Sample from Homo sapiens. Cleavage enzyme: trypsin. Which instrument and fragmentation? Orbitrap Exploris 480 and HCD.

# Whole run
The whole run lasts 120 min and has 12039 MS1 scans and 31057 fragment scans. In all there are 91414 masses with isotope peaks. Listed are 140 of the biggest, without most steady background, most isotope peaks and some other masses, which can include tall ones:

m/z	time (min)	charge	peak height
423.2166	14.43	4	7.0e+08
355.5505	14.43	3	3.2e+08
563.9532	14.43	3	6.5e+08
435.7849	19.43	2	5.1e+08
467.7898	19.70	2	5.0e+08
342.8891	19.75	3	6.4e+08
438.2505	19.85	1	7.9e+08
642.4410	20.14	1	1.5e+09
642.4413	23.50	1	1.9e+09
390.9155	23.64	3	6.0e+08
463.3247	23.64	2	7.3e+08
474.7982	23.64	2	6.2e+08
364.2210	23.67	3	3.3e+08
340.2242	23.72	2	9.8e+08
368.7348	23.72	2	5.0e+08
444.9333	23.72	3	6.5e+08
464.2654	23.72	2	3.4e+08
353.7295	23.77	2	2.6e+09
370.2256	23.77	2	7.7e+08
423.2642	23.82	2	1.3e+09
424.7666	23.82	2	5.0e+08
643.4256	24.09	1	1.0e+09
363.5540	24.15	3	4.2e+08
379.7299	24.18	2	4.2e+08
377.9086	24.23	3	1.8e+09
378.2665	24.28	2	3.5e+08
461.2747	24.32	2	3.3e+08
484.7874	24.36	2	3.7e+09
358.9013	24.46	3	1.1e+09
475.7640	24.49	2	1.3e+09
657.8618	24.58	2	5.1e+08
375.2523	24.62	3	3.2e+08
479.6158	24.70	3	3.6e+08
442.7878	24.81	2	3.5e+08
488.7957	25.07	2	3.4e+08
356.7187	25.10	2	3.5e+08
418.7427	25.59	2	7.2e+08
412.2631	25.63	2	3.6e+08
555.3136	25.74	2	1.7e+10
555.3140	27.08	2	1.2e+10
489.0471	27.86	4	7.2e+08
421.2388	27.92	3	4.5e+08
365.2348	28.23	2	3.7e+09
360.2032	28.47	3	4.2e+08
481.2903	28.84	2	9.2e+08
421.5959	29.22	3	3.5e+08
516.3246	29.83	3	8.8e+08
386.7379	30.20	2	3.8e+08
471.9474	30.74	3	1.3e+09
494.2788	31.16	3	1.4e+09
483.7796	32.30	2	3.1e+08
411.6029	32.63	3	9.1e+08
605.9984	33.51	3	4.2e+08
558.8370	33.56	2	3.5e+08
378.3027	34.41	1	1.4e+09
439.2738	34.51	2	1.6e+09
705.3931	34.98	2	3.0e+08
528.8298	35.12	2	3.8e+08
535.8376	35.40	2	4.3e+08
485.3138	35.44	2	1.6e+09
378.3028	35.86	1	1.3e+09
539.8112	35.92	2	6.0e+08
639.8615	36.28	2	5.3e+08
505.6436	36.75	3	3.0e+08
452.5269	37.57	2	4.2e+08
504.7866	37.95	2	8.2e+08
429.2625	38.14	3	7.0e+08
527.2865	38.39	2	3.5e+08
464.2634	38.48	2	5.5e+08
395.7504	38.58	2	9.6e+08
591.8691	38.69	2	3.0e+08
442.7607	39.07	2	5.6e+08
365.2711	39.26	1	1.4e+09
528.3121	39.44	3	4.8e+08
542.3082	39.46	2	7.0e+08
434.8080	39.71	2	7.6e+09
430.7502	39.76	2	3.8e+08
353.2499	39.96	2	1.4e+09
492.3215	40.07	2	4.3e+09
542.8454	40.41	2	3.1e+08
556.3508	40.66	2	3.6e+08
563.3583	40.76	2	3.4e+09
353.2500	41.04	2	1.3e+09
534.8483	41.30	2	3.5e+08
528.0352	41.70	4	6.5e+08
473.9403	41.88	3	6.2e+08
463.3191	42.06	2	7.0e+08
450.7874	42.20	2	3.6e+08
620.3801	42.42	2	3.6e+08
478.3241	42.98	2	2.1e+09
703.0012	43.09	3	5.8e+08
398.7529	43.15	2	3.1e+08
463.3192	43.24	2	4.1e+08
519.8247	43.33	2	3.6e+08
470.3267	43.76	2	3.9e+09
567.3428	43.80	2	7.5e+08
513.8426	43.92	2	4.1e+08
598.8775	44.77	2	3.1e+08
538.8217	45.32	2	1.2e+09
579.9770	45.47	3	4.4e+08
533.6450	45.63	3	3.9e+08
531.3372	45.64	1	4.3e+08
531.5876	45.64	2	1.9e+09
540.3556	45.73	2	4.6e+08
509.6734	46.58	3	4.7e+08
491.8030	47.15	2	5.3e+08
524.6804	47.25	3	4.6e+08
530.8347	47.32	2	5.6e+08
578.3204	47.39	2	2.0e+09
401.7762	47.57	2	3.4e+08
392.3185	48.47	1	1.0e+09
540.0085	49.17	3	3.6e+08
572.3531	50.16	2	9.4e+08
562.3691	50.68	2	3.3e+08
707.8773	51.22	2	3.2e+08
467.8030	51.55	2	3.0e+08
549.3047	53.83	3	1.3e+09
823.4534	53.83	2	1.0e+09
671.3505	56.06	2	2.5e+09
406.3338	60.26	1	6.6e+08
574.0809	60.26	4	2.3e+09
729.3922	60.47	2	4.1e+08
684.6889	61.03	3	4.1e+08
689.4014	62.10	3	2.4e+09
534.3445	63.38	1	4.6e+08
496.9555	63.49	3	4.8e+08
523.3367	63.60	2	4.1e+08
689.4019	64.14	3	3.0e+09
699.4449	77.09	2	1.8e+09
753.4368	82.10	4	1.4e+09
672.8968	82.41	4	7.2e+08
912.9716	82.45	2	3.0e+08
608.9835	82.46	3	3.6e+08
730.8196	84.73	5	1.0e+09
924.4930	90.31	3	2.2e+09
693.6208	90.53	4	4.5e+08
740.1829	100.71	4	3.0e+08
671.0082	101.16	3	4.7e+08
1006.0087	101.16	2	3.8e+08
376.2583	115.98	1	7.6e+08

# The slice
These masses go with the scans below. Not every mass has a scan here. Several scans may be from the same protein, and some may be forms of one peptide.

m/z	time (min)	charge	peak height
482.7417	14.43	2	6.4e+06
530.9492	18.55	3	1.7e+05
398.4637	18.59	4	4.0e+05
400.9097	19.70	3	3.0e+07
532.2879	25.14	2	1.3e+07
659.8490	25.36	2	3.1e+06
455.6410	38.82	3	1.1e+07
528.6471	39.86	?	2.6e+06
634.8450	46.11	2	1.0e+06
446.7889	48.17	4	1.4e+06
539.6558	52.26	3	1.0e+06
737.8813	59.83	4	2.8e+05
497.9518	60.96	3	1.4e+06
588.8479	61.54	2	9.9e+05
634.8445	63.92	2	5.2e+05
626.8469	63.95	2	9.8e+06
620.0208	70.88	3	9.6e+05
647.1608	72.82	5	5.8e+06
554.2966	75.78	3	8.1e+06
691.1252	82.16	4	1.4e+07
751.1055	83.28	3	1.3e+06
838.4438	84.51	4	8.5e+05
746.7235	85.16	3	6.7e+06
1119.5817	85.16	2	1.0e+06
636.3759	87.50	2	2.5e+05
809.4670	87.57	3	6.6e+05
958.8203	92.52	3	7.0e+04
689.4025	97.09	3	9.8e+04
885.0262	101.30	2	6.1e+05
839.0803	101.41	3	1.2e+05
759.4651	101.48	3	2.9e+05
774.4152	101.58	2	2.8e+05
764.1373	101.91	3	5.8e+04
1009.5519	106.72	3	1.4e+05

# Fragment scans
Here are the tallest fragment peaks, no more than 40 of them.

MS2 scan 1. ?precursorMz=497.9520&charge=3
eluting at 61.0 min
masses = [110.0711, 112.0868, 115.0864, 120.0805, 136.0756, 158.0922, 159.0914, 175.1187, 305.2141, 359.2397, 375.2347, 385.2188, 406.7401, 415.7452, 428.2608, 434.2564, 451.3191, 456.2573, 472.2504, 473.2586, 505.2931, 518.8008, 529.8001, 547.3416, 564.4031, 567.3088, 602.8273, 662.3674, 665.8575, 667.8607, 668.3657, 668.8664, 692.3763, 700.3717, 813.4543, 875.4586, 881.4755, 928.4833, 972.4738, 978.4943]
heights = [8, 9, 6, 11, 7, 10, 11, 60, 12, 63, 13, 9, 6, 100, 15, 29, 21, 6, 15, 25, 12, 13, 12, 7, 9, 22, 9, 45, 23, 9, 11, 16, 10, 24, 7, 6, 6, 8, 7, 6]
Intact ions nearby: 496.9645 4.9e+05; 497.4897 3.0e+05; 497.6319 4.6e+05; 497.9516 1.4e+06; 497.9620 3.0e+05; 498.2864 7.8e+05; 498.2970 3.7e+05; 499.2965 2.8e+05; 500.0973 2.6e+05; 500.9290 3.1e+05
Assigned peaks:
ion	m/z
Imm-R-NH3	112.0868
y1-NH3	158.0922
y1	175.1187
tag ion	305.2141
y3	359.2397
y7-H2O^2	406.7401
y7^2	415.7452
b1	434.2564
y4-H2O	456.2573
internal DLSR	472.2504
y8^2	473.2586
y9^2	529.8001
b2	547.3416
b7^2	567.3088
b8^2	602.8273
b3	662.3674
y6-NH3	700.3717
y7-NH3	813.4543
y8-NH3	928.4833
Plausible peptides:
1. (+304.21)-ELDLSRN(+0.98)ALR (confidence 99%)
Source protein: Insulin-like growth factor-binding protein complex acid labile subunit (IGFALS, P35858)

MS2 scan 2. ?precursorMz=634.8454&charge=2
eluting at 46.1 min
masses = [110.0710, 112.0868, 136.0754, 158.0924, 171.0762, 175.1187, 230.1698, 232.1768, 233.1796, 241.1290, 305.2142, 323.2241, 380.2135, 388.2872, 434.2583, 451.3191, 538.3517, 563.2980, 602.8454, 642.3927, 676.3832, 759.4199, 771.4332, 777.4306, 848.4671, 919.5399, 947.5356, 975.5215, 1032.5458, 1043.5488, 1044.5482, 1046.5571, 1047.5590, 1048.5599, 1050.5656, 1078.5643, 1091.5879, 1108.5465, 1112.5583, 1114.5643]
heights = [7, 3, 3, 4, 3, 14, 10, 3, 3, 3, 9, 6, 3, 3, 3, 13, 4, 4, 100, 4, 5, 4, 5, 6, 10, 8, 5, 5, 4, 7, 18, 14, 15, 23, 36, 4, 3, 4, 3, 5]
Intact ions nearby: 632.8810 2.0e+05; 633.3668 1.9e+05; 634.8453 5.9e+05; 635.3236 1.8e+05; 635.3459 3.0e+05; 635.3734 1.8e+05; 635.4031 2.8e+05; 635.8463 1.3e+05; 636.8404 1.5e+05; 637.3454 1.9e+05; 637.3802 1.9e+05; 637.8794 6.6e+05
Assigned peaks:
ion	m/z
Imm-R-NH3	112.0868
y1-NH3	158.0924
y1	175.1187
tag ion	305.2142
b1	434.2583
b2	563.2980
p-CH4SO^2	602.8454
y6-CH4SO	642.3927
b3	676.3832
b4-H2O	759.4199
y7-CH4SO	771.4332
b4	777.4306
b5	848.4671
a6	919.5399
b6	947.5356
Plausible peptides:
1. (+304.21)-EELTAVM(+15.99)R (confidence 90%)
Source protein: Amine oxidase [copper-containing] 3 (AOC3, Q16853) (or a close relative)

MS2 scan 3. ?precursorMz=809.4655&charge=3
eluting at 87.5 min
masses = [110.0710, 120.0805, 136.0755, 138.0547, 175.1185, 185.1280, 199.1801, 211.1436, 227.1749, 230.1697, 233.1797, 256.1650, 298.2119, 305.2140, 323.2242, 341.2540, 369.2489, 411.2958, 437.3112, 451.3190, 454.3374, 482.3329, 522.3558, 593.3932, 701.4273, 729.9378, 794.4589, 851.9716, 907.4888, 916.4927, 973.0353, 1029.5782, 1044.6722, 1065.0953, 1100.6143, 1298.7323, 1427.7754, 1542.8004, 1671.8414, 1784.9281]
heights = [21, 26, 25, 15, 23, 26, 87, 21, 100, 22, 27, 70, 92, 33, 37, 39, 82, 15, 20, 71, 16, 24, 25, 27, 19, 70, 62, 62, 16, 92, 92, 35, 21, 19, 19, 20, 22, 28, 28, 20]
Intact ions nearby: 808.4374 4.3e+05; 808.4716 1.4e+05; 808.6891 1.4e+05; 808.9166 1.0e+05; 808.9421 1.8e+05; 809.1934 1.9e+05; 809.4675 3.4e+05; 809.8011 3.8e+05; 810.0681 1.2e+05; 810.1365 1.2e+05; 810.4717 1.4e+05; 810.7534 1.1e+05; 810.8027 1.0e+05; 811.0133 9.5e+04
Assigned peaks:
ion	m/z
internal LA	185.1280
a2	199.1801
internal PL	211.1436
b2	227.1749
internal LAA	256.1650
b3	298.2119
tag ion	305.2140
a4	341.2540
b4	369.2489
y1	451.3190
a5	454.3374
b5	482.3329
y2	522.3558
y3	593.3932
y11^2	701.4273
y12^2	729.9378
y13^2	794.4589
y14^2	851.9716
y15-H2O^2	907.4888
y15^2	916.4927
y16^2	973.0353
y17^2	1029.5782
y7	1044.6722
y18^2	1065.0953
y19^2	1100.6143
Plausible peptides:
1. LLAALLEDEGGSGRPLLQAAK(+304.21) (confidence 99%)
Source protein: Talin-1 (TLN1, Q9Y490)

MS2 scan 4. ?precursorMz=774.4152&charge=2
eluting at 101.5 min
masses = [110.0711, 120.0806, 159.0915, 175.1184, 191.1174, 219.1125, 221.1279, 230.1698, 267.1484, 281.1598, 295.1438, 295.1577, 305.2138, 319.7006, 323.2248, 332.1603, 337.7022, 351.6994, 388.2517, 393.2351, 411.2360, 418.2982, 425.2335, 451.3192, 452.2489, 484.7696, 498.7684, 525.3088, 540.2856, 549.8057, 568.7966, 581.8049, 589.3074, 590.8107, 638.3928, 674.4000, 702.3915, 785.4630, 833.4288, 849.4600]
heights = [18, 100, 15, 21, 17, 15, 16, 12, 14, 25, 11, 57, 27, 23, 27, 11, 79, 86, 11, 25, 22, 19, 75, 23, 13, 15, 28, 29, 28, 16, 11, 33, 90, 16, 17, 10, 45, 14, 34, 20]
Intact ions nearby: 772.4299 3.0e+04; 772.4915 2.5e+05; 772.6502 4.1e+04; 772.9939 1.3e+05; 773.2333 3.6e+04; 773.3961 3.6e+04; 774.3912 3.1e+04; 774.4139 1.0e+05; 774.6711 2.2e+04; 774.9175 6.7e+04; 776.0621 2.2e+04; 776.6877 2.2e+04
Assigned peaks:
ion	m/z
Imm-H	110.0711
Imm-F	120.0806
tag ion	305.2138
b1	452.2489
b5^2	498.7684
b2-CH4SO	525.3088
b6-H2O^2	540.2856
b2	589.3074
b7-H2O^2	590.8107
b3-CH4SO	638.3928
a3	674.4000
b3	702.3915
b4-CH4SO	785.4630
b4	849.4600
Plausible peptides:
1. (+304.21)-M(+15.99)HIFFTTFAL (confidence 98%)
Source protein: Fibulin-2 (FBLN2, P98095)

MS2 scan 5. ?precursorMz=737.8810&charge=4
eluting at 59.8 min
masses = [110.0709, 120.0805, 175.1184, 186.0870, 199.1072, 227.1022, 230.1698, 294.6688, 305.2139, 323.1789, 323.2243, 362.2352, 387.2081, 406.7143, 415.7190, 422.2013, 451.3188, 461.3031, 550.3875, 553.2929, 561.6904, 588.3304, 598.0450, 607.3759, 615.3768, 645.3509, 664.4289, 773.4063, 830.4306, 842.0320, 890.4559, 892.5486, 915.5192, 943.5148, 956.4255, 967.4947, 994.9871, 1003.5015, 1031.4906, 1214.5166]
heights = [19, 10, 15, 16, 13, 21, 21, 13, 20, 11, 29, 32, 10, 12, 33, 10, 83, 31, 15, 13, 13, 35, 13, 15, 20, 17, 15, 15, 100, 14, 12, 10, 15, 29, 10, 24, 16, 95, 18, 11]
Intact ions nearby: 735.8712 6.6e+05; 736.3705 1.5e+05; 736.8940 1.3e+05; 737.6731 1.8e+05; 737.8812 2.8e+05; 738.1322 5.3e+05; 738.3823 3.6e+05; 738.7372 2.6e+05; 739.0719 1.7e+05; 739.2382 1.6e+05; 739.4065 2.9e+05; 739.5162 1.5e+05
Assigned peaks:
ion	m/z
internal GQ	186.0870
internal PE-CO	199.1072
internal PE	227.1022
tag ion	305.2139
b1	362.2352
y1	451.3188
y2	550.3875
b3	588.3304
b4	645.3509
y3	664.4289
b5	773.4063
b6	830.4306
y12^2	890.4559
a7	915.5192
b7	943.5148
y14-NH3^2	994.9871
y14^2	1003.5015
Plausible peptides:
1. (+304.21)-GPEGQGLPEVETREDEEQNVK(+304.21) (confidence 99%)
Source protein: Coiled-coil domain-containing protein 93 (CCDC93, Q567U6)

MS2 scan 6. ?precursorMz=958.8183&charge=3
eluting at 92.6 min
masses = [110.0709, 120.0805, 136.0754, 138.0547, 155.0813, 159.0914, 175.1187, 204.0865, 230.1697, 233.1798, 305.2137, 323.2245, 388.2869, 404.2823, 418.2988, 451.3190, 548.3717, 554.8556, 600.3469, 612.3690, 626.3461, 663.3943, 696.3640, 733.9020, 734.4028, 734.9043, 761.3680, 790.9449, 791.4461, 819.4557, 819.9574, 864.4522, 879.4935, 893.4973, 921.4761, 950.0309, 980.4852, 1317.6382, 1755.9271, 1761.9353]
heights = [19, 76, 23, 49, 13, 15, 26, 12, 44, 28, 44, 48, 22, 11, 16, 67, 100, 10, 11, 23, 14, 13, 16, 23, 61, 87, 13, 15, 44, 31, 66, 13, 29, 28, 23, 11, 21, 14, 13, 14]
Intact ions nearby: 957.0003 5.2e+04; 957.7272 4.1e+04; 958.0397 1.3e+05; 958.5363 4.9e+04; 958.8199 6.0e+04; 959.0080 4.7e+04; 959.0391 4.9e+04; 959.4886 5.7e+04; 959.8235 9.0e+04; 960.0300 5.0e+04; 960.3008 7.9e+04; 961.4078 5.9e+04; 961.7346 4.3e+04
Assigned peaks:
ion	m/z
Imm-F	120.0805
tag ion	305.2137
y1	451.3190
y2	548.3717
y3	663.3943
b6	696.3640
b15^2	761.3680
b8	864.4522
b9	921.4761
y6	980.4852
b13	1317.6382
Plausible peptides:
1. ERIPEAPAGPPSDFGLFLSDDDPK(+304.21) (confidence 90%)
Source protein: Talin-1 (TLN1, Q9Y490)

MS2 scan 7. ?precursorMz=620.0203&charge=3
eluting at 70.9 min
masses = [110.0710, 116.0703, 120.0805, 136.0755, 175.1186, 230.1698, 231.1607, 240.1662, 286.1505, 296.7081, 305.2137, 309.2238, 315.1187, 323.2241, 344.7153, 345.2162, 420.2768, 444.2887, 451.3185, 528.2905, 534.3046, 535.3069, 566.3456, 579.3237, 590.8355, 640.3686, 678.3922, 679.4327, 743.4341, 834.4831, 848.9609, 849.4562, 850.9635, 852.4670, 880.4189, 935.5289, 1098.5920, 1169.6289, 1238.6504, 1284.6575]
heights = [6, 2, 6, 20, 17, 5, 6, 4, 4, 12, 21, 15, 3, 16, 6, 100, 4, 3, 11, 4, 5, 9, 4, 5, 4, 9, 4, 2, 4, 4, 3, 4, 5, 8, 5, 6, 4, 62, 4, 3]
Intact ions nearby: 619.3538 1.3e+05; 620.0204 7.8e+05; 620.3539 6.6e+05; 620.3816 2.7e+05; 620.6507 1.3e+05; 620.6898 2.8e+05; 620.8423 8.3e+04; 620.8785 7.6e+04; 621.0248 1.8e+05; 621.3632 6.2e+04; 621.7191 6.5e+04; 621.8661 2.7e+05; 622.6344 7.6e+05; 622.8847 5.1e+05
Assigned peaks:
ion	m/z
Imm-Y	136.0755
y1	175.1186
b1^2	231.1607
y2-NH3	286.1505
tag ion	305.2137
b3^2	345.2162
y4	579.3237
b8^2	590.8355
b9^2	640.3686
y5	678.3922
b4-NH3	743.4341
y7	834.4831
y8	935.5289
y9	1098.5920
y10	1169.6289
y11	1284.6575
Plausible peptides:
1. (+304.21)-RLN(+0.98)AYTGVVYLQR (confidence 99%)
Source protein: Fibulin-2 (FBLN2, P98095)

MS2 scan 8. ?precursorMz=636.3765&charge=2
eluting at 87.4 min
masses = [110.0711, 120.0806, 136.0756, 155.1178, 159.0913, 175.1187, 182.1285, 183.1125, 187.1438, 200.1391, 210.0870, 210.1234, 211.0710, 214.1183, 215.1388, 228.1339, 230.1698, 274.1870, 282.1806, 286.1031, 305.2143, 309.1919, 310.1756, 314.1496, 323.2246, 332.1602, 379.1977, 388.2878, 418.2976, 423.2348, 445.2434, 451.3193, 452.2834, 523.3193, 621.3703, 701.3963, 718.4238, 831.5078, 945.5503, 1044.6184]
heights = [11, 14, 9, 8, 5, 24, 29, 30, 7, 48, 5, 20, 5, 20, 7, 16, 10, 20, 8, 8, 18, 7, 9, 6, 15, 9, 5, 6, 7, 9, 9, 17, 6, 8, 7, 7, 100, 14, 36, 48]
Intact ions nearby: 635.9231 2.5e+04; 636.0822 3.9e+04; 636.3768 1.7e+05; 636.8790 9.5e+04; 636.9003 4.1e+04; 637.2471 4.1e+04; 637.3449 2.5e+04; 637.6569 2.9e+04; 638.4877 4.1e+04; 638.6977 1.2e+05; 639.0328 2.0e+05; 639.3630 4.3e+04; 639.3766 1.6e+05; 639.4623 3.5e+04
Assigned peaks: no assignments
Plausible peptides: no confident match

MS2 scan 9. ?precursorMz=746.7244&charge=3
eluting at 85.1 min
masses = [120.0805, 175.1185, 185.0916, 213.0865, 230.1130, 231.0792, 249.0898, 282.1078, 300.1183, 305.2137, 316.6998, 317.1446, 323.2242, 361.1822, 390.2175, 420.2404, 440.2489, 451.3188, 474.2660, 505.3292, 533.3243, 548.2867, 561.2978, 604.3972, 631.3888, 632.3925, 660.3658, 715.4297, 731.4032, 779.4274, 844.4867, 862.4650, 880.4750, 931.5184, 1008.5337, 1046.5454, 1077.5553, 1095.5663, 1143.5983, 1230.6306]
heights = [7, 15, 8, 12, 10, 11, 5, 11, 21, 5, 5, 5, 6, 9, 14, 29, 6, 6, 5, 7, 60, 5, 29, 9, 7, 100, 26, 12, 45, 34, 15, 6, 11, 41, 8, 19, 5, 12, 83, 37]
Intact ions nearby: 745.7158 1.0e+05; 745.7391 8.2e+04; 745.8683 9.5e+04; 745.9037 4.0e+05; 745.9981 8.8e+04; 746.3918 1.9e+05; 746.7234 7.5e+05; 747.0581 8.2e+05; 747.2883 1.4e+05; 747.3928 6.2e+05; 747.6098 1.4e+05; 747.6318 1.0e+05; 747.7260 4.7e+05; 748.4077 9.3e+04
Assigned peaks:
ion	m/z
y1	175.1185
internal SP	185.0916
internal PD	213.0865
internal TQ	230.1130
internal M(+15.99)T-H2O	231.0792
internal M(+15.99)T	249.0898
internal SPD-H2O	282.1078
internal SPD	300.1183
tag ion	305.2137
internal TQS	317.1446
y3	361.1822
b1	420.2404
y4	474.2660
a2	505.3292
b2	533.3243
y5	561.2978
a3	604.3972
b3	632.3925
y6	660.3658
b4-CH4SO	715.4297
y7	731.4032
b4	779.4274
y8	844.4867
b5-H2O	862.4650
b5	880.4750
y9	931.5184
b6	1008.5337
y10	1046.5454
b7-H2O	1077.5553
b7	1095.5663
y11	1143.5983
y12	1230.6306
Plausible peptides:
1. (+304.21)-DIVM(+15.99)TQSPDSLAVSLGER (confidence 99%)
Source protein: Immunoglobulin kappa variable 4-1 (IGKV4-1, P06312)

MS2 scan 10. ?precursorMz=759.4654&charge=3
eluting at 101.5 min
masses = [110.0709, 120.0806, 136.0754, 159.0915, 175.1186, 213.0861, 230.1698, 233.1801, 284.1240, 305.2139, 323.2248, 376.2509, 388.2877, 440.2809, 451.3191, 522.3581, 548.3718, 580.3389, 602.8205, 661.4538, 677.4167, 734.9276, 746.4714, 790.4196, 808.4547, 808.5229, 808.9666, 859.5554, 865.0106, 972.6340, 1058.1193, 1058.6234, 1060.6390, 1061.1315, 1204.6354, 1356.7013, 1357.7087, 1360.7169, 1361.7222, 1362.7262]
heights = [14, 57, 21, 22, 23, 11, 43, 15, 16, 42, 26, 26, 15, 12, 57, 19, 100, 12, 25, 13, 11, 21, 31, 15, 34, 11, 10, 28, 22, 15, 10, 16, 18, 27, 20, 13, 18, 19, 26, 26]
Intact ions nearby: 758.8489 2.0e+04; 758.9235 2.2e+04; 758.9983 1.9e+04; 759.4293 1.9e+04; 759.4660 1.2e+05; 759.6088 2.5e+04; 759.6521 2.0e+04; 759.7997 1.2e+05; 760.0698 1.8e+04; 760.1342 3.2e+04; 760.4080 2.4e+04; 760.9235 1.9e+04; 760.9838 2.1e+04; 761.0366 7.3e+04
Assigned peaks:
ion	m/z
Imm-F	120.0806
tag ion	305.2139
b1	376.2509
y1	451.3191
y2	548.3718
b3	580.3389
y3	661.4538
b7^2	677.4167
b8^2	734.9276
b5	808.4547
y4	808.5229
b10^2	865.0106
Plausible peptides:
1. (+304.21)-AGFLDLK(+304.21)DFLPK(+304.21) (confidence 99%)
Source protein: Talin-1 (TLN1, Q9Y490)

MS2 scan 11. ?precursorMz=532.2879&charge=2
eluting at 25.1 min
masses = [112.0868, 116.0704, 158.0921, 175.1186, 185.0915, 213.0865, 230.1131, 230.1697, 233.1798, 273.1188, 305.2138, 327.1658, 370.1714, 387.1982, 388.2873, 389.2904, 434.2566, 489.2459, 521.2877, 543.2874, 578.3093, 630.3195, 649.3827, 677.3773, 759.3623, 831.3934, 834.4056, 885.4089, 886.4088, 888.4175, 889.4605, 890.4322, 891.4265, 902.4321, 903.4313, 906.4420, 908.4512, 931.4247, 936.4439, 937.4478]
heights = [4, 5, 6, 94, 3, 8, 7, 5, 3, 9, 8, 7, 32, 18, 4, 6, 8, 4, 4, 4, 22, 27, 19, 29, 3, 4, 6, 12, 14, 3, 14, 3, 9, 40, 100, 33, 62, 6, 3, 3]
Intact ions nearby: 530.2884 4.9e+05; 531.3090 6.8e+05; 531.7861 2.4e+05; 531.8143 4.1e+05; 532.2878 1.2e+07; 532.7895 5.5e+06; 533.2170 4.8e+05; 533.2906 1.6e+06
Assigned peaks:
ion	m/z
Imm-R-NH3	112.0868
y1-NH3	158.0921
y1	175.1186
internal PD-CO	185.0915
internal PD	213.0865
y2-NH3	273.1188
tag ion	305.2138
y3-NH3	370.1714
y3	387.1982
b1	434.2566
b2	521.2877
y5	543.2874
b3	578.3093
y6	630.3195
a4	649.3827
b4	677.3773
b6	889.4605
Plausible peptides:
1. (+304.21)-ESGVPDR (confidence 95%)
Source protein: Immunoglobulin kappa variable 4-1 (IGKV4-1, P06312)

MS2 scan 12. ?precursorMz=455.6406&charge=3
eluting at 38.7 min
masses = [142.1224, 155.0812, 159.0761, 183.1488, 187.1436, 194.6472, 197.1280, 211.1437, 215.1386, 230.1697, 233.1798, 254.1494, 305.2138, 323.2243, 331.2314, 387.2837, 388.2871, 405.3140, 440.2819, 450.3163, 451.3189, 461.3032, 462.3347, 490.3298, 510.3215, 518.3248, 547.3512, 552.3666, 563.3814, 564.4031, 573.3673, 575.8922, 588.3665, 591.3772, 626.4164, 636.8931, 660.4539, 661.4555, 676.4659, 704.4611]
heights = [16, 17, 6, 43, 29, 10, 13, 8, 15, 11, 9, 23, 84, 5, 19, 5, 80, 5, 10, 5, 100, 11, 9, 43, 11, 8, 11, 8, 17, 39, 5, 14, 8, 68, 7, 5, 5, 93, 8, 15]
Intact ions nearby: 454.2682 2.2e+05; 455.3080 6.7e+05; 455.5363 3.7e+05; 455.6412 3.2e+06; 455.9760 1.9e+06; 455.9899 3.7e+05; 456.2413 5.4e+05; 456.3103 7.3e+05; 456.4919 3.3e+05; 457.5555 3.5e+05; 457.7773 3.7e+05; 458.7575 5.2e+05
Assigned peaks:
ion	m/z
internal TG	159.0761
internal PI-CO	183.1488
a2	187.1436
b2-H2O	197.1280
internal PI	211.1437
b2	215.1386
b3-H2O	254.1494
tag ion	305.2138
y3^2	331.2314
y1	451.3189
internal GK(+304.21)-CO	462.3347
internal GK(+304.21)	490.3298
y2	564.4031
internal TGK(+304.21)-H2O	573.3673
y5^2	575.8922
internal TGK(+304.21)	591.3772
y6^2	626.4164
y3	661.4555
a4	676.4659
b4	704.4611
Plausible peptides:
1. ITGK(+304.21)PIK(+304.21) (confidence 99%)
Source protein: Pigment epithelium-derived factor (SERPINF1, P36955)

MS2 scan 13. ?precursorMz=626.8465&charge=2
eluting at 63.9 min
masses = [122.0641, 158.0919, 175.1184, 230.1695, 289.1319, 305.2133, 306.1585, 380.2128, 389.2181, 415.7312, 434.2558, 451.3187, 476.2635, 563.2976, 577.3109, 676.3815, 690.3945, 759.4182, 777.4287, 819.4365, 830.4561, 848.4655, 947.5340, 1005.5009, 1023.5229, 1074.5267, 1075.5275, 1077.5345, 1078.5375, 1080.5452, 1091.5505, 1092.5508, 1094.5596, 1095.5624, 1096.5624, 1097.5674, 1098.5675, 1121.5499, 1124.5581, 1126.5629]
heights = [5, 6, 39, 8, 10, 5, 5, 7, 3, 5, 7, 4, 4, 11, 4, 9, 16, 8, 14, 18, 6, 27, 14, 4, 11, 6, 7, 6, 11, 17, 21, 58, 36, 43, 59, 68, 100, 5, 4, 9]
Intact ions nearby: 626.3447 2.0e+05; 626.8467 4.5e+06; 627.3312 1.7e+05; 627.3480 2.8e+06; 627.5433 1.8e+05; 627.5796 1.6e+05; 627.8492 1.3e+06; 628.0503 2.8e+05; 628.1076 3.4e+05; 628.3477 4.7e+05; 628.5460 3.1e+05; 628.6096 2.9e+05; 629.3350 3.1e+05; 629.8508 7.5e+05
Against scan 2, this peptide measures about 16.00 Da lighter. The peaks in common include that scan's b1, b2, b3, b4, b5, b6 and y1.
Assigned peaks:
ion	m/z
y1-NH3	158.0919
y1	175.1184
y2-NH3	289.1319
tag ion	305.2133
y2	306.1585
b1	434.2558
y4	476.2635
b2	563.2976
y5	577.3109
b3	676.3815
y6	690.3945
b4-H2O	759.4182
b4	777.4287
y7	819.4365
b5-H2O	830.4561
b5	848.4655
b6	947.5340
Plausible peptides:
1. (+304.21)-EELTAVMR (confidence 99%)
Source protein: Amine oxidase [copper-containing] 3 (AOC3, Q16853) (or a close relative)

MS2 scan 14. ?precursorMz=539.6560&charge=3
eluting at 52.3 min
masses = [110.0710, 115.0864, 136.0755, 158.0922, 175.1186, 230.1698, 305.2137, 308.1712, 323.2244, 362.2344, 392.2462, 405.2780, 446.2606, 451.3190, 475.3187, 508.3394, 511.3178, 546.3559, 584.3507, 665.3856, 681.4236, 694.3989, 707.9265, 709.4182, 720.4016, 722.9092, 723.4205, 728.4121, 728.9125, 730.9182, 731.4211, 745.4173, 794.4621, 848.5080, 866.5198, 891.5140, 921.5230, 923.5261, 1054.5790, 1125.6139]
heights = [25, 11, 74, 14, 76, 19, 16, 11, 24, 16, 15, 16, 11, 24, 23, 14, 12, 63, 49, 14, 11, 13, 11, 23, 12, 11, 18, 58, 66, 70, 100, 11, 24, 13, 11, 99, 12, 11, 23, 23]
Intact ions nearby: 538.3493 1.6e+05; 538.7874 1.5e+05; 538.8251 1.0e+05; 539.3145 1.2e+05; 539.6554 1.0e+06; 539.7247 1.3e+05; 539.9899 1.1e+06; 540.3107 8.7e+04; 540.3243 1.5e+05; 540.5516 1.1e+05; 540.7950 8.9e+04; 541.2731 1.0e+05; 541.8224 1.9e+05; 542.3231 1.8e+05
Assigned peaks:
ion	m/z
Imm-Y	136.0755
y1-NH3	158.0922
y1	175.1186
tag ion	305.2137
b1	362.2344
y8-NH3^2	446.2606
b2	475.3187
b3	546.3559
y5	584.3507
b10^2	665.3856
a4	681.4236
b4	709.4182
y6-NH3	723.4205
y7-NH3	794.4621
y8-NH3	891.5140
y9-NH3	1054.5790
y10-NH3	1125.6139
Plausible peptides:
1. (+304.21)-GLAYPARPAQLR (confidence 99%)
Source protein: LEM domain-containing protein 2 (LEMD2, Q8NC56)

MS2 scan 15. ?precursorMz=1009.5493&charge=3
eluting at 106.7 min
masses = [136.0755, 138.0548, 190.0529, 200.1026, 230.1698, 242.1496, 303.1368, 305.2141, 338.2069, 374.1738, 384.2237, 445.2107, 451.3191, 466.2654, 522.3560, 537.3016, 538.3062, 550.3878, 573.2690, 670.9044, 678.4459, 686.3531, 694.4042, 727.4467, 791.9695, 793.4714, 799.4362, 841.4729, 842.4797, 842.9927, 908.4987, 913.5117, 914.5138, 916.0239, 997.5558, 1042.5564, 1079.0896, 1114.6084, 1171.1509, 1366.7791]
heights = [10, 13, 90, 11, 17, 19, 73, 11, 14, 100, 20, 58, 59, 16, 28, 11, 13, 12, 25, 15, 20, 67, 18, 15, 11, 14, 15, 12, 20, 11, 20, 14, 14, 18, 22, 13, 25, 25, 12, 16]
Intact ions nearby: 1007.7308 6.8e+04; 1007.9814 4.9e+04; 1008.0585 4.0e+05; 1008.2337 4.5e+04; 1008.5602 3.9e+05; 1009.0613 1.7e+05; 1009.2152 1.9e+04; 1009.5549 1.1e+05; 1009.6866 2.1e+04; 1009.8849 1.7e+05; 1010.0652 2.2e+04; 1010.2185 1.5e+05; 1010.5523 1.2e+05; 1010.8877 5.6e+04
Assigned peaks:
ion	m/z
Imm-Y	136.0755
b1	190.0529
internal AQ	200.1026
internal QL	242.1496
b2	303.1368
tag ion	305.2141
b3	374.1738
internal IAAQ	384.2237
b4	445.2107
y1	451.3191
y2	550.3878
b5	573.2690
y6^2	670.9044
y3	678.4459
b6	686.3531
y7^2	727.4467
y8^2	791.9695
y4	793.4714
b7	799.4362
y5	908.4987
y10^2	916.0239
y11^2	997.5558
y12^2	1079.0896
y13^2	1114.6084
y14^2	1171.1509
Plausible peptides:
1. (+42.01)-M(+15.99)IAAQLLAYYFTELK(+304.21)DDQVK(+304.21) (confidence 99%)
Source protein: Hexokinase-1 (HK1, P19367)

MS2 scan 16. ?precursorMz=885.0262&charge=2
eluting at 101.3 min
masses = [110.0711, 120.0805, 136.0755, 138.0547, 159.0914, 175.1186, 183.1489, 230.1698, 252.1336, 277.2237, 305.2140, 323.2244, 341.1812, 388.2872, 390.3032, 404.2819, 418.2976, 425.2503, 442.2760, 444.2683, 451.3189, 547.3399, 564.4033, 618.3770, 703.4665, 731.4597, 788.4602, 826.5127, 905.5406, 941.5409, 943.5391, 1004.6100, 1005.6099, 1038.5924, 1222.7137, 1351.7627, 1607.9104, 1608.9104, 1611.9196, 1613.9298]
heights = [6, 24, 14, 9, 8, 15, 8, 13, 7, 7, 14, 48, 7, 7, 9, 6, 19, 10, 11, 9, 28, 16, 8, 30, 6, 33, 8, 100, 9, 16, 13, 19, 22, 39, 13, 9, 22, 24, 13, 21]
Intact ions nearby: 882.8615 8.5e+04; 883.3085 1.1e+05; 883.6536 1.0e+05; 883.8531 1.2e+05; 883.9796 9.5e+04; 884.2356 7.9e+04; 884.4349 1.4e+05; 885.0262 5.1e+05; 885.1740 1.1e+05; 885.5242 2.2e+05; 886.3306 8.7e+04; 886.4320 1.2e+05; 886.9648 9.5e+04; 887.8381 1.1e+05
Assigned peaks:
ion	m/z
y1	175.1186
tag ion	305.2140
a1	390.3032
b1	418.2976
y4-NH3	425.2503
y4	442.2760
b2	547.3399
b3	618.3770
a4	703.4665
b4	731.4597
y8	826.5127
y9	941.5409
b6	943.5391
y10	1038.5924
y12	1222.7137
y13	1351.7627
Plausible peptides:
1. (+304.21)-LEALPN(+0.98)SLLAPLGR (confidence 99%)
Source protein: Insulin-like growth factor-binding protein complex acid labile subunit (IGFALS, P35858)

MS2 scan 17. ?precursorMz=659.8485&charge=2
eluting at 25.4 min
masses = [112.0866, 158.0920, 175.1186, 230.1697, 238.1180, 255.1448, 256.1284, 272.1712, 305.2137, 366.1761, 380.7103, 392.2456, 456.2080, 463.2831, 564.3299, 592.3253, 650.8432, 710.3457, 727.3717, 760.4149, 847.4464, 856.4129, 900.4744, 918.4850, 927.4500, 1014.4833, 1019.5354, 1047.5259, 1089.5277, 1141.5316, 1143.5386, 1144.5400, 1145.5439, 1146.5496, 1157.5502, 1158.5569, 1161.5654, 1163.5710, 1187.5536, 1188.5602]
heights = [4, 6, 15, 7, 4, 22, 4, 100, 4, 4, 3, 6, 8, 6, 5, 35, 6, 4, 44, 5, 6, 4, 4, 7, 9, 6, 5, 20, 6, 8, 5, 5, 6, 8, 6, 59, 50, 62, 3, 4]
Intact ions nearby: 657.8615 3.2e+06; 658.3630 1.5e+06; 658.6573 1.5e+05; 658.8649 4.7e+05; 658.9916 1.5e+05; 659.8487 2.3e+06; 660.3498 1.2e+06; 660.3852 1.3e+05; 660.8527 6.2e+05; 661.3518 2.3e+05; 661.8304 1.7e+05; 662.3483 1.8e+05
Assigned peaks:
ion	m/z
Imm-R-NH3	112.0866
y1-NH3	158.0920
y1	175.1186
internal PAS-H2O	238.1180
y2-NH3	255.1448
internal PAS	256.1284
y2	272.1712
tag ion	305.2137
b1	392.2456
internal PASAE	456.2080
b2	463.2831
a3	564.3299
b3	592.3253
p-H2O^2	650.8432
y7-NH3	710.3457
y7	727.3717
b5	760.4149
b6	847.4464
y8	856.4129
b7-H2O	900.4744
b7	918.4850
y9	927.4500
a8	1019.5354
b8	1047.5259
Plausible peptides:
1. (+304.21)-SAQ(+0.98)PASAEPR (confidence 99%)
Source protein: Talin-1 (TLN1, Q9Y490)

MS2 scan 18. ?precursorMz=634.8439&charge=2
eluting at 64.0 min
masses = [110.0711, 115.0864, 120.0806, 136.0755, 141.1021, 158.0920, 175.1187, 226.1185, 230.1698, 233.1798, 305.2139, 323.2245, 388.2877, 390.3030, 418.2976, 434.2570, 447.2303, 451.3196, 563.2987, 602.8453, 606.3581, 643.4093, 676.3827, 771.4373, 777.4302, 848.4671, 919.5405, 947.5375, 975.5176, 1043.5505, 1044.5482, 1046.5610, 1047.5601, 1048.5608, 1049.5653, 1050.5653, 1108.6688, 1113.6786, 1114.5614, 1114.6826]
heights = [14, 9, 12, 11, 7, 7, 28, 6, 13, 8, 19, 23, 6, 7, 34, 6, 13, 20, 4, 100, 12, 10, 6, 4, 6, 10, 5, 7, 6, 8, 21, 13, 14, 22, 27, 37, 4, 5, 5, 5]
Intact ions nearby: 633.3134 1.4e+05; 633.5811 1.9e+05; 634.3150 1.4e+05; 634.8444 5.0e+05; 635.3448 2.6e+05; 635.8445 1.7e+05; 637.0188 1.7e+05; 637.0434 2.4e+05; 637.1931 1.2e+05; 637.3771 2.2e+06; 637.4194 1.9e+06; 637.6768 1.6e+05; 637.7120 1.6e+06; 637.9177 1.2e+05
The same precursor as scan 2, but 18 min later. Shared peaks include scan 2's b1, b2, b3, b4, b5, b6 and y1.
Assigned peaks:
ion	m/z
y1-NH3	158.0920
y1	175.1187
tag ion	305.2139
b1	434.2570
b2	563.2987
p-CH4SO^2	602.8453
b3	676.3827
y7-CH4SO	771.4373
b4	777.4302
b5	848.4671
a6	919.5405
b6	947.5375
Plausible peptides:
1. (+304.21)-EELTAVM(+15.99)R (confidence 90%)
Source protein: Amine oxidase [copper-containing] 3 (AOC3, Q16853) (or a close relative)

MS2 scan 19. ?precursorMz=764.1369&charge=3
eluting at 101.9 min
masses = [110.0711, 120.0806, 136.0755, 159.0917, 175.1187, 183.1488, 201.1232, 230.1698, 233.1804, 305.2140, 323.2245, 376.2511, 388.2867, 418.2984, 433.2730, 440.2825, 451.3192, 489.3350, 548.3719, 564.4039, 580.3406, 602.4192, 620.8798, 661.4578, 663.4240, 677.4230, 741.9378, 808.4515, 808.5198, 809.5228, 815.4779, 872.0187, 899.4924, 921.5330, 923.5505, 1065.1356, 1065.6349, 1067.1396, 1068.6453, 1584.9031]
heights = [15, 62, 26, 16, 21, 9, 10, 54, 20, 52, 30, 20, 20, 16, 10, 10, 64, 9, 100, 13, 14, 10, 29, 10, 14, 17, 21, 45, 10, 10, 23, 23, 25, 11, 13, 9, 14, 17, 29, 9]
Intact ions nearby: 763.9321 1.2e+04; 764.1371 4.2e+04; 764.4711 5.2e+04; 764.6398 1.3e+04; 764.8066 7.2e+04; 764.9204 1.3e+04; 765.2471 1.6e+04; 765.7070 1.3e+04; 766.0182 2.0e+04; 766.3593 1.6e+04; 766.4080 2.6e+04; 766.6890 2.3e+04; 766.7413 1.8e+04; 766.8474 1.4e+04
Assigned peaks: no assignments
Plausible peptides: unknown

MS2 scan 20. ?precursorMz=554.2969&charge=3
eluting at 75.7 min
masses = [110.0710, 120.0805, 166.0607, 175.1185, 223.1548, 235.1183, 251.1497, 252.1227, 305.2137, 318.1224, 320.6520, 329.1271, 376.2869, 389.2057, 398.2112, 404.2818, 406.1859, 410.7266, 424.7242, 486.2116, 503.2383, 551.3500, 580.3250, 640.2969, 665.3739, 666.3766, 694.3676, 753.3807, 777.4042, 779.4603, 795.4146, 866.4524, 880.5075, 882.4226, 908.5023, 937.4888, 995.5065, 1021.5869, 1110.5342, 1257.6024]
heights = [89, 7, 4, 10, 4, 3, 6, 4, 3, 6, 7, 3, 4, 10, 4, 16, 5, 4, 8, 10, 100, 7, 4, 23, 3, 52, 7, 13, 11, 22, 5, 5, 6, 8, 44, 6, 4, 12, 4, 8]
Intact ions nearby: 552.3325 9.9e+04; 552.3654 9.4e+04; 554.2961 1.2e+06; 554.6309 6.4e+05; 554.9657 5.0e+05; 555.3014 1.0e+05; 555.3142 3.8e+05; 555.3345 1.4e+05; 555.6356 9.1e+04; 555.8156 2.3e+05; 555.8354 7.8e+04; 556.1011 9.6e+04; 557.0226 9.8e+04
Assigned peaks:
ion	m/z
Imm-H	110.0710
Imm-F	120.0805
y1	175.1185
internal LH-CO	223.1548
internal HP	235.1183
internal LH	251.1497
y4^2	252.1227
tag ion	305.2137
y2-NH3	318.1224
y5^2	320.6520
internal PAC(+57.02)	329.1271
a1	376.2869
b1	404.2818
y3	406.1859
y4-NH3	486.2116
y4	503.2383
b2	551.3500
y5	640.2969
b3	666.3766
y6	753.3807
b4	779.4603
a5	880.5075
y7	882.4226
b5	908.5023
y8	995.5065
b6	1021.5869
y9	1110.5342
y10	1257.6024
Plausible peptides:
1. (+304.21)-VFDLELHPAC(+57.02)R (confidence 99%)
Source protein: Procollagen C-endopeptidase enhancer 1 (PCOLCE, Q15113)

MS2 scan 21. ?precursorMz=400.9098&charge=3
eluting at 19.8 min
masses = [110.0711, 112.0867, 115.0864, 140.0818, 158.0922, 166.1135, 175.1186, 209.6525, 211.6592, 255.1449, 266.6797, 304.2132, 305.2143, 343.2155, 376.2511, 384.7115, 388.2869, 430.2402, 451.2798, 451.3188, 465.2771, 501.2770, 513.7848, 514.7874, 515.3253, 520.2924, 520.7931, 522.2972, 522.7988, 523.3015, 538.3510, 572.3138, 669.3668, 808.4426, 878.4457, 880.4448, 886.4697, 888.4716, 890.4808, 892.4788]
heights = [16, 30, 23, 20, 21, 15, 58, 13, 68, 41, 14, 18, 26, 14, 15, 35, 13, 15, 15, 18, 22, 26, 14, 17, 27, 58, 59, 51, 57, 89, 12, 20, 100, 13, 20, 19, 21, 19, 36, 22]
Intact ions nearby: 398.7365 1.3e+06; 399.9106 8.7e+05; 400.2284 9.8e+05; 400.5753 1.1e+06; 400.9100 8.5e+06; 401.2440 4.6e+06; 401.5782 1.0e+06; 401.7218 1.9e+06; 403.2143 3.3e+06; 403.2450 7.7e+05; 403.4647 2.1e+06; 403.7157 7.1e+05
Assigned peaks:
ion	m/z
Imm-R-NH3	112.0867
y1-NH3	158.0922
y1	175.1186
y2-NH3	255.1449
b2^2	266.6797
tag ion	305.2143
b1	376.2511
y4	430.2402
b7^2	465.2771
y5	501.2770
b2-NH3	515.3253
y6	572.3138
y7	669.3668
y8-NH3	808.4426
Plausible peptides:
1. (+304.21)-ARPAAASPR (confidence 99%)
Source protein: LEM domain-containing protein 2 (LEMD2, Q8NC56)

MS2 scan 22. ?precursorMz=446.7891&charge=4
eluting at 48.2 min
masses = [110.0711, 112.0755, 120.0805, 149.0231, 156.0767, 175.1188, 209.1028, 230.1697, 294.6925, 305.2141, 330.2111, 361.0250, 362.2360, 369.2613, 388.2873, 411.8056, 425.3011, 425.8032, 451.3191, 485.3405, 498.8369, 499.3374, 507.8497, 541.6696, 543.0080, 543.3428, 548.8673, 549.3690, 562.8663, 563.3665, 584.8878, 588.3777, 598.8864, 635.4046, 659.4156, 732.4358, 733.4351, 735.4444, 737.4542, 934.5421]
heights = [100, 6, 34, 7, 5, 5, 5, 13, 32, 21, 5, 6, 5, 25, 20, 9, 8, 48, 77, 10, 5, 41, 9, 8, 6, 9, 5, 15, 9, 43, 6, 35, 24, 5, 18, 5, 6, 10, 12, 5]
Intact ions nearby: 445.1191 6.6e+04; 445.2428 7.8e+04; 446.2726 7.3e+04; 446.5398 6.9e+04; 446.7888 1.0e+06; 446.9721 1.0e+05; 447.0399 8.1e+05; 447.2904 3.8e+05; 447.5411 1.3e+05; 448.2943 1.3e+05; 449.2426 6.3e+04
Assigned peaks:
ion	m/z
Imm-H	110.0711
Imm-F	120.0805
internal AH	209.1028
y2^2	294.6925
tag ion	305.2141
y3^2	330.2111
b1^2	369.2613
b2^2	425.8032
y1	451.3191
b3^2	499.3374
b4^2	563.3665
y2	588.3777
b5^2	598.8864
y3	659.4156
y5	934.5421
Plausible peptides:
1. (+304.21)-K(+304.21)IFQAHK(+304.21) (confidence 99%)
Source protein: Talin-1 (TLN1, Q9Y490)

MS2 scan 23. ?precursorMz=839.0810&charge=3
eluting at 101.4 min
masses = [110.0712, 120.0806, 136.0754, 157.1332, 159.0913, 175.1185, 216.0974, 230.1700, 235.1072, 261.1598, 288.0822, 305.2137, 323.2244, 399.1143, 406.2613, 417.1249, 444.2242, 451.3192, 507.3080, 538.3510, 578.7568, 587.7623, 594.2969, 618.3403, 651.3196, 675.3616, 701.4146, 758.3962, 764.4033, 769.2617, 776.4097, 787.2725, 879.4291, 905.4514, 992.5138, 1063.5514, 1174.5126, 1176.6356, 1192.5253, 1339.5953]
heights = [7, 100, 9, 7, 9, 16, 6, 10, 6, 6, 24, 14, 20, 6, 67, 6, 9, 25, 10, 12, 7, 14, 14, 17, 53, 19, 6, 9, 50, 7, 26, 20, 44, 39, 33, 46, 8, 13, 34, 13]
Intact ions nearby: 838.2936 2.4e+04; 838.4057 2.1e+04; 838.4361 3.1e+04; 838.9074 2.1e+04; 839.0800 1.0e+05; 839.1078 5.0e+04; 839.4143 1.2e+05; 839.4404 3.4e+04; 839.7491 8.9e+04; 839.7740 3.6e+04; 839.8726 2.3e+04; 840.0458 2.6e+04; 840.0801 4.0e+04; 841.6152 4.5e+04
Assigned peaks:
ion	m/z
Imm-F	120.0806
y1	175.1185
internal TN	216.0974
internal FL	261.1598
internal N(+0.98)GD	288.0822
tag ion	305.2137
b1	406.2613
internal EN(+0.98)GD	417.1249
y5	594.2969
b3	618.3403
y6	651.3196
b4	675.3616
b5-H2O	758.3962
y7	764.4033
b5	776.4097
y8	879.4291
b6	905.4514
y9	992.5138
y10	1063.5514
b9-H2O	1174.5126
y11	1176.6356
b9	1192.5253
b10	1339.5953
Plausible peptides:
1. (+304.21)-TPDGTEN(+0.98)GDFLALDLGGTNFR (confidence 90%)
Source protein: Hexokinase-1 (HK1, P19367)

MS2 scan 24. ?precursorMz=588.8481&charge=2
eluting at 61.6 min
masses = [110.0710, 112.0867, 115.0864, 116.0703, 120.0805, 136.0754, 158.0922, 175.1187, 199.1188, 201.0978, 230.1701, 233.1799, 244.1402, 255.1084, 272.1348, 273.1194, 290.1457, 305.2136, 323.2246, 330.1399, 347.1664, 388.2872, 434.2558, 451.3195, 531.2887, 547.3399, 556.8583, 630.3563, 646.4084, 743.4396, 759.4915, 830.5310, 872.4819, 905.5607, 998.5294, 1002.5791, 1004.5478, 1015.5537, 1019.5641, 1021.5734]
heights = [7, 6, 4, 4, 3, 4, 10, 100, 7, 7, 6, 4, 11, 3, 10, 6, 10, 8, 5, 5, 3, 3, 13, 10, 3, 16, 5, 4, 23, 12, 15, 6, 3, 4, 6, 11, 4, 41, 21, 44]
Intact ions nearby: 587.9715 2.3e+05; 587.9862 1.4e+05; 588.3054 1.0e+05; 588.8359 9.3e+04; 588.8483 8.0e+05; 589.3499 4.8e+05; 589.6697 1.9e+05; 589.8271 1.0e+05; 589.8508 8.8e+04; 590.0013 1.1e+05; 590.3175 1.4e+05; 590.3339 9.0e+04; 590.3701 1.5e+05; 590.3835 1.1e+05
Assigned peaks:
ion	m/z
Imm-R-NH3	112.0867
y1-NH3	158.0922
y1	175.1187
y2-H2O	272.1348
y2-NH3	273.1194
y2	290.1457
tag ion	305.2136
y3-NH3	330.1399
y3	347.1664
b1	434.2558
y5	531.2887
b2	547.3399
y6	630.3563
b3	646.4084
y7	743.4396
b4	759.4915
b5	830.5310
b7	1002.5791
Plausible peptides:
1. (+304.21)-ELVLAGN(+0.98)R (confidence 99%)
Source protein: Insulin-like growth factor-binding protein complex acid labile subunit (IGFALS, P35858)

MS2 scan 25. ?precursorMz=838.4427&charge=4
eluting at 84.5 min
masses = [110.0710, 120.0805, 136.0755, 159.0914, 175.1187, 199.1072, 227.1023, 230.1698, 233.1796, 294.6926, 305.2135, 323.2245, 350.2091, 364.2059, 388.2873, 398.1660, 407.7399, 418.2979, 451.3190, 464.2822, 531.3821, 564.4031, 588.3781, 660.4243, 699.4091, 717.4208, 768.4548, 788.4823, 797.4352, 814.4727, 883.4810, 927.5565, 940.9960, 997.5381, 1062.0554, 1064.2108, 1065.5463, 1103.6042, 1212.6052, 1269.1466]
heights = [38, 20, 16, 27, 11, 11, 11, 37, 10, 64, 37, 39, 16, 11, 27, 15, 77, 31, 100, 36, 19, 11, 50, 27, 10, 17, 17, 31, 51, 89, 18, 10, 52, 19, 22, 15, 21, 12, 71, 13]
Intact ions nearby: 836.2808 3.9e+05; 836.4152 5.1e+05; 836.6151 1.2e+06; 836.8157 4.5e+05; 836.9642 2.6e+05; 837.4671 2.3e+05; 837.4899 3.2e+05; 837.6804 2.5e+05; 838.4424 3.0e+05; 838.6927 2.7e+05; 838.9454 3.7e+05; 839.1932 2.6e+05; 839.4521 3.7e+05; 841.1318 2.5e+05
Assigned peaks:
ion	m/z
Imm-H	110.0710
Imm-W	159.0914
internal PE-CO	199.1072
internal PE	227.1023
y2^2	294.6926
tag ion	305.2135
y3-H2O^2	350.2091
y4^2	407.7399
b1	418.2979
y1	451.3190
y5^2	464.2822
b2	531.3821
y2	588.3781
b3	660.4243
y3-H2O	699.4091
y3	717.4208
b7^2	768.4548
b4	788.4823
y4	814.4727
b9^2	883.4810
y5	927.5565
b10^2	940.9960
b11^2	997.5381
b12^2	1062.0554
b6	1103.6042
b15^2	1212.6052
b16^2	1269.1466
Plausible peptides:
1. (+304.21)-LLEQWEK(+304.21)DDDIEEGDLPEHK(+304.21) (confidence 99%)
Source protein: LRP chaperone MESD (MESD, Q14696)

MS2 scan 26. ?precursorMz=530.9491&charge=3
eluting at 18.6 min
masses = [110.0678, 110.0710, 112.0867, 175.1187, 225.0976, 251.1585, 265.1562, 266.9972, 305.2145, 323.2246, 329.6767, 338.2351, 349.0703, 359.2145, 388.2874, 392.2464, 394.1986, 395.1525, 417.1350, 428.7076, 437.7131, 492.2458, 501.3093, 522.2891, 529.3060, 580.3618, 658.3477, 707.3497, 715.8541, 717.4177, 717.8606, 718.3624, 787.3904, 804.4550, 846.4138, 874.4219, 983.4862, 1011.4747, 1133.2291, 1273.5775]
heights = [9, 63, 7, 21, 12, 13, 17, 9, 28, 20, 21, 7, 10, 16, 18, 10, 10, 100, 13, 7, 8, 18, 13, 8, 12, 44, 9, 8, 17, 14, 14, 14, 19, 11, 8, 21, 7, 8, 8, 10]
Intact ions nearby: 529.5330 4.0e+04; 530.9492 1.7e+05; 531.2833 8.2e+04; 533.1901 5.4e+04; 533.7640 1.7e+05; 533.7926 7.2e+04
Assigned peaks:
ion	m/z
Imm-H	110.0710
internal SH	225.0976
b2^2	265.1562
tag ion	305.2145
b3^2	329.6767
y3^2	359.2145
b1	392.2464
b4^2	394.1986
b5-H2O^2	428.7076
b5^2	437.7131
a2	501.3093
b2	529.3060
y2	580.3618
b3	658.3477
y3	717.4177
b4	787.3904
y4	804.4550
b5	874.4219
a6	983.4862
b6	1011.4747
Plausible peptides:
1. (+304.21)-SHEESHK(+304.21)E (confidence 99%)
Source protein: Protein S100-A8 (S100A8, P05109)

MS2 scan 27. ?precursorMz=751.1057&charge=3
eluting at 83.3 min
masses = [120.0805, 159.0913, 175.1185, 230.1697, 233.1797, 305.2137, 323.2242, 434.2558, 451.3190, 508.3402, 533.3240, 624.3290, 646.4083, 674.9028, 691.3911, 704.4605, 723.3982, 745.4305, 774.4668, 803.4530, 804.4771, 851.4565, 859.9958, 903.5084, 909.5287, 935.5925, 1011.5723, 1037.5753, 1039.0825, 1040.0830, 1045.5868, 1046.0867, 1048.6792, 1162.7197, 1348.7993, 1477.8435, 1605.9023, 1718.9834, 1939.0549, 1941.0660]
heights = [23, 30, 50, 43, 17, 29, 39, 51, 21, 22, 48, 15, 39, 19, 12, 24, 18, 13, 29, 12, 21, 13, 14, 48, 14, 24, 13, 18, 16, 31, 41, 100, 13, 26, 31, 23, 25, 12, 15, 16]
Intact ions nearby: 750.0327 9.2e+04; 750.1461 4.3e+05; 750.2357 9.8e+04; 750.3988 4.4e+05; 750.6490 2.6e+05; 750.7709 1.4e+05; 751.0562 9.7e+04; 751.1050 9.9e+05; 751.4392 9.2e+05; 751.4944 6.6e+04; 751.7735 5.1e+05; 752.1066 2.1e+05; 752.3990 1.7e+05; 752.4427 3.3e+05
Assigned peaks:
ion	m/z
Imm-W	159.0913
y1	175.1185
tag ion	305.2137
b1	434.2558
b2	533.3240
b3	646.4083
y8^2	674.9028
p-NH3^3	745.4305
b4	774.4668
y10^2	803.4530
y11^2	859.9958
b5	903.5084
y12^2	909.5287
y5	935.5925
y6	1048.6792
y7	1162.7197
y8	1348.7993
y9	1477.8435
y10	1605.9023
y11	1718.9834
Plausible peptides:
1. (+304.21)-EVIQEWNLTNIK(+304.21)R (confidence 99%)
Source protein: Talin-1 (TLN1, Q9Y490)

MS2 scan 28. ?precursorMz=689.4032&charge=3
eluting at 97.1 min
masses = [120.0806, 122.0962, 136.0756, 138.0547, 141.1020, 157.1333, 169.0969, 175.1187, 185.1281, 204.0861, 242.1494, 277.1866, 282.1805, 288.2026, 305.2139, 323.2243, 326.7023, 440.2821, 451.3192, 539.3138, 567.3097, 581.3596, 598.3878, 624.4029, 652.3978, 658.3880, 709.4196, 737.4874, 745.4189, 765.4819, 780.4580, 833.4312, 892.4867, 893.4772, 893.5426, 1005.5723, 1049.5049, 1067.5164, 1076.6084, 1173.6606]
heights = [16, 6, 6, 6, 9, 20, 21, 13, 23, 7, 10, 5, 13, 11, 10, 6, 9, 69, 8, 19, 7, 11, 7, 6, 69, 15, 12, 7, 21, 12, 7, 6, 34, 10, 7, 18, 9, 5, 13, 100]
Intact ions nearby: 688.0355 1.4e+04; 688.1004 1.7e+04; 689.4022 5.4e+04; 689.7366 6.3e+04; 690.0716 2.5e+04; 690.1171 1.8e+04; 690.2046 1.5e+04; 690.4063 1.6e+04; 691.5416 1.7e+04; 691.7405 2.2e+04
Assigned peaks:
ion	m/z
Imm-F	120.0806
Imm-Y	136.0756
internal PA-CO	141.1020
internal AL-CO	157.1333
internal PA	169.0969
y1	175.1187
internal AL	185.1281
internal LQ	242.1494
internal PAL	282.1805
y2	288.2026
tag ion	305.2139
a3	624.4029
b3	652.3978
y6	658.3880
a4	737.4874
y7	745.4189
b4	765.4819
y8	892.4867
b5	893.5426
y9	1005.5723
y10	1076.6084
y11	1173.6606
Plausible peptides:
1. (+304.21)-LAYLQPALFSGLAELR (confidence 98%)
Source protein: Insulin-like growth factor-binding protein complex acid labile subunit (IGFALS, P35858)

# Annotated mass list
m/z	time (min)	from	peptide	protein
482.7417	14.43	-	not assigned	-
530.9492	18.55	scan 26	(+304.21)-SHEESHK(+304.21)E	S100A8
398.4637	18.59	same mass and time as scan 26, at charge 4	(+304.21)-SHEESHK(+304.21)E	S100A8
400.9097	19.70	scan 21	(+304.21)-ARPAAASPR	LEMD2
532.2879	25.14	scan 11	(+304.21)-ESGVPDR	IGKV4-1
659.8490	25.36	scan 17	(+304.21)-SAQ(+0.98)PASAEPR	TLN1
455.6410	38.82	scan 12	ITGK(+304.21)PIK(+304.21)	SERPINF1
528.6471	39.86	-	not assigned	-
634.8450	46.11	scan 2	(+304.21)-EELTAVM(+15.99)R	AOC3 (or a close relative)
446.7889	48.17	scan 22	(+304.21)-K(+304.21)IFQAHK(+304.21)	TLN1
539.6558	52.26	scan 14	(+304.21)-GLAYPARPAQLR	LEMD2
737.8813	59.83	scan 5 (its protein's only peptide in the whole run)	(+304.21)-GPEGQGLPEVETREDEEQNVK(+304.21)	CCDC93 (rests on one peptide)
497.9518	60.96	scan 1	(+304.21)-ELDLSRN(+0.98)ALR	IGFALS
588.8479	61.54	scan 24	(+304.21)-ELVLAGN(+0.98)R	IGFALS
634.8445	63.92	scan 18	(+304.21)-EELTAVM(+15.99)R	AOC3 (or a close relative)
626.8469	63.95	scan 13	(+304.21)-EELTAVMR	AOC3 (or a close relative)
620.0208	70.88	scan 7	(+304.21)-RLN(+0.98)AYTGVVYLQR	FBLN2
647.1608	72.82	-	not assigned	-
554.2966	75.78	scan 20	(+304.21)-VFDLELHPAC(+57.02)R	PCOLCE
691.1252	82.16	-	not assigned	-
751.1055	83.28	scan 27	(+304.21)-EVIQEWNLTNIK(+304.21)R	TLN1
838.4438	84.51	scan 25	(+304.21)-LLEQWEK(+304.21)DDDIEEGDLPEHK(+304.21)	MESD
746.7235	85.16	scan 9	(+304.21)-DIVM(+15.99)TQSPDSLAVSLGER	IGKV4-1
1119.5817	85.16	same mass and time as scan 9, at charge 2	(+304.21)-DIVM(+15.99)TQSPDSLAVSLGER	IGKV4-1
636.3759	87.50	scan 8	not assigned	-
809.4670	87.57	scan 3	LLAALLEDEGGSGRPLLQAAK(+304.21)	TLN1
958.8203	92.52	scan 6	ERIPEAPAGPPSDFGLFLSDDDPK(+304.21)	TLN1
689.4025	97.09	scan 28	(+304.21)-LAYLQPALFSGLAELR	IGFALS
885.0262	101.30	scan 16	(+304.21)-LEALPN(+0.98)SLLAPLGR	IGFALS
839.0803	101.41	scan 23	(+304.21)-TPDGTEN(+0.98)GDFLALDLGGTNFR	HK1
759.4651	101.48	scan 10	(+304.21)-AGFLDLK(+304.21)DFLPK(+304.21)	TLN1
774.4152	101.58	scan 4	(+304.21)-M(+15.99)HIFFTTFAL	FBLN2
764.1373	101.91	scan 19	not assigned	-
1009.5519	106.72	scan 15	(+42.01)-M(+15.99)IAAQLLAYYFTELK(+304.21)DDQVK(+304.21)	HK1

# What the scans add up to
- Scans 1, 16, 24 and 28: 4 peptides of Insulin-like growth factor-binding protein complex acid labile subunit (IGFALS, P35858). These scans cover residues 198-231 and 494-507 of its 605 residues.
- Scans 3, 6, 10, 17, 22 and 27: 6 peptides of Talin-1 (TLN1, Q9Y490). These scans cover residues 34-57, 257-268, 278-284, 346-358, 593-613 and 625-634 of its 2541 residues.
- Scans 4 and 7: 2 peptides of Fibulin-2 (FBLN2, P98095). These scans cover residues 1134-1146 and 1175-1184 of its 1184 residues.
- Scans 9 and 11: 2 peptides of Immunoglobulin kappa variable 4-1 (IGKV4-1, P06312). These scans cover residues 21-38 and 81-87 of its 121 residues.
- Scans 14 and 21: 2 peptides of LEM domain-containing protein 2 (LEMD2, Q8NC56). These scans cover residues 76-84 and 119-130 of its 503 residues.
- Scans 15 and 23: 2 peptides of Hexokinase-1 (HK1, P19367). These scans cover residues 1-20 and 519-539 of its 917 residues.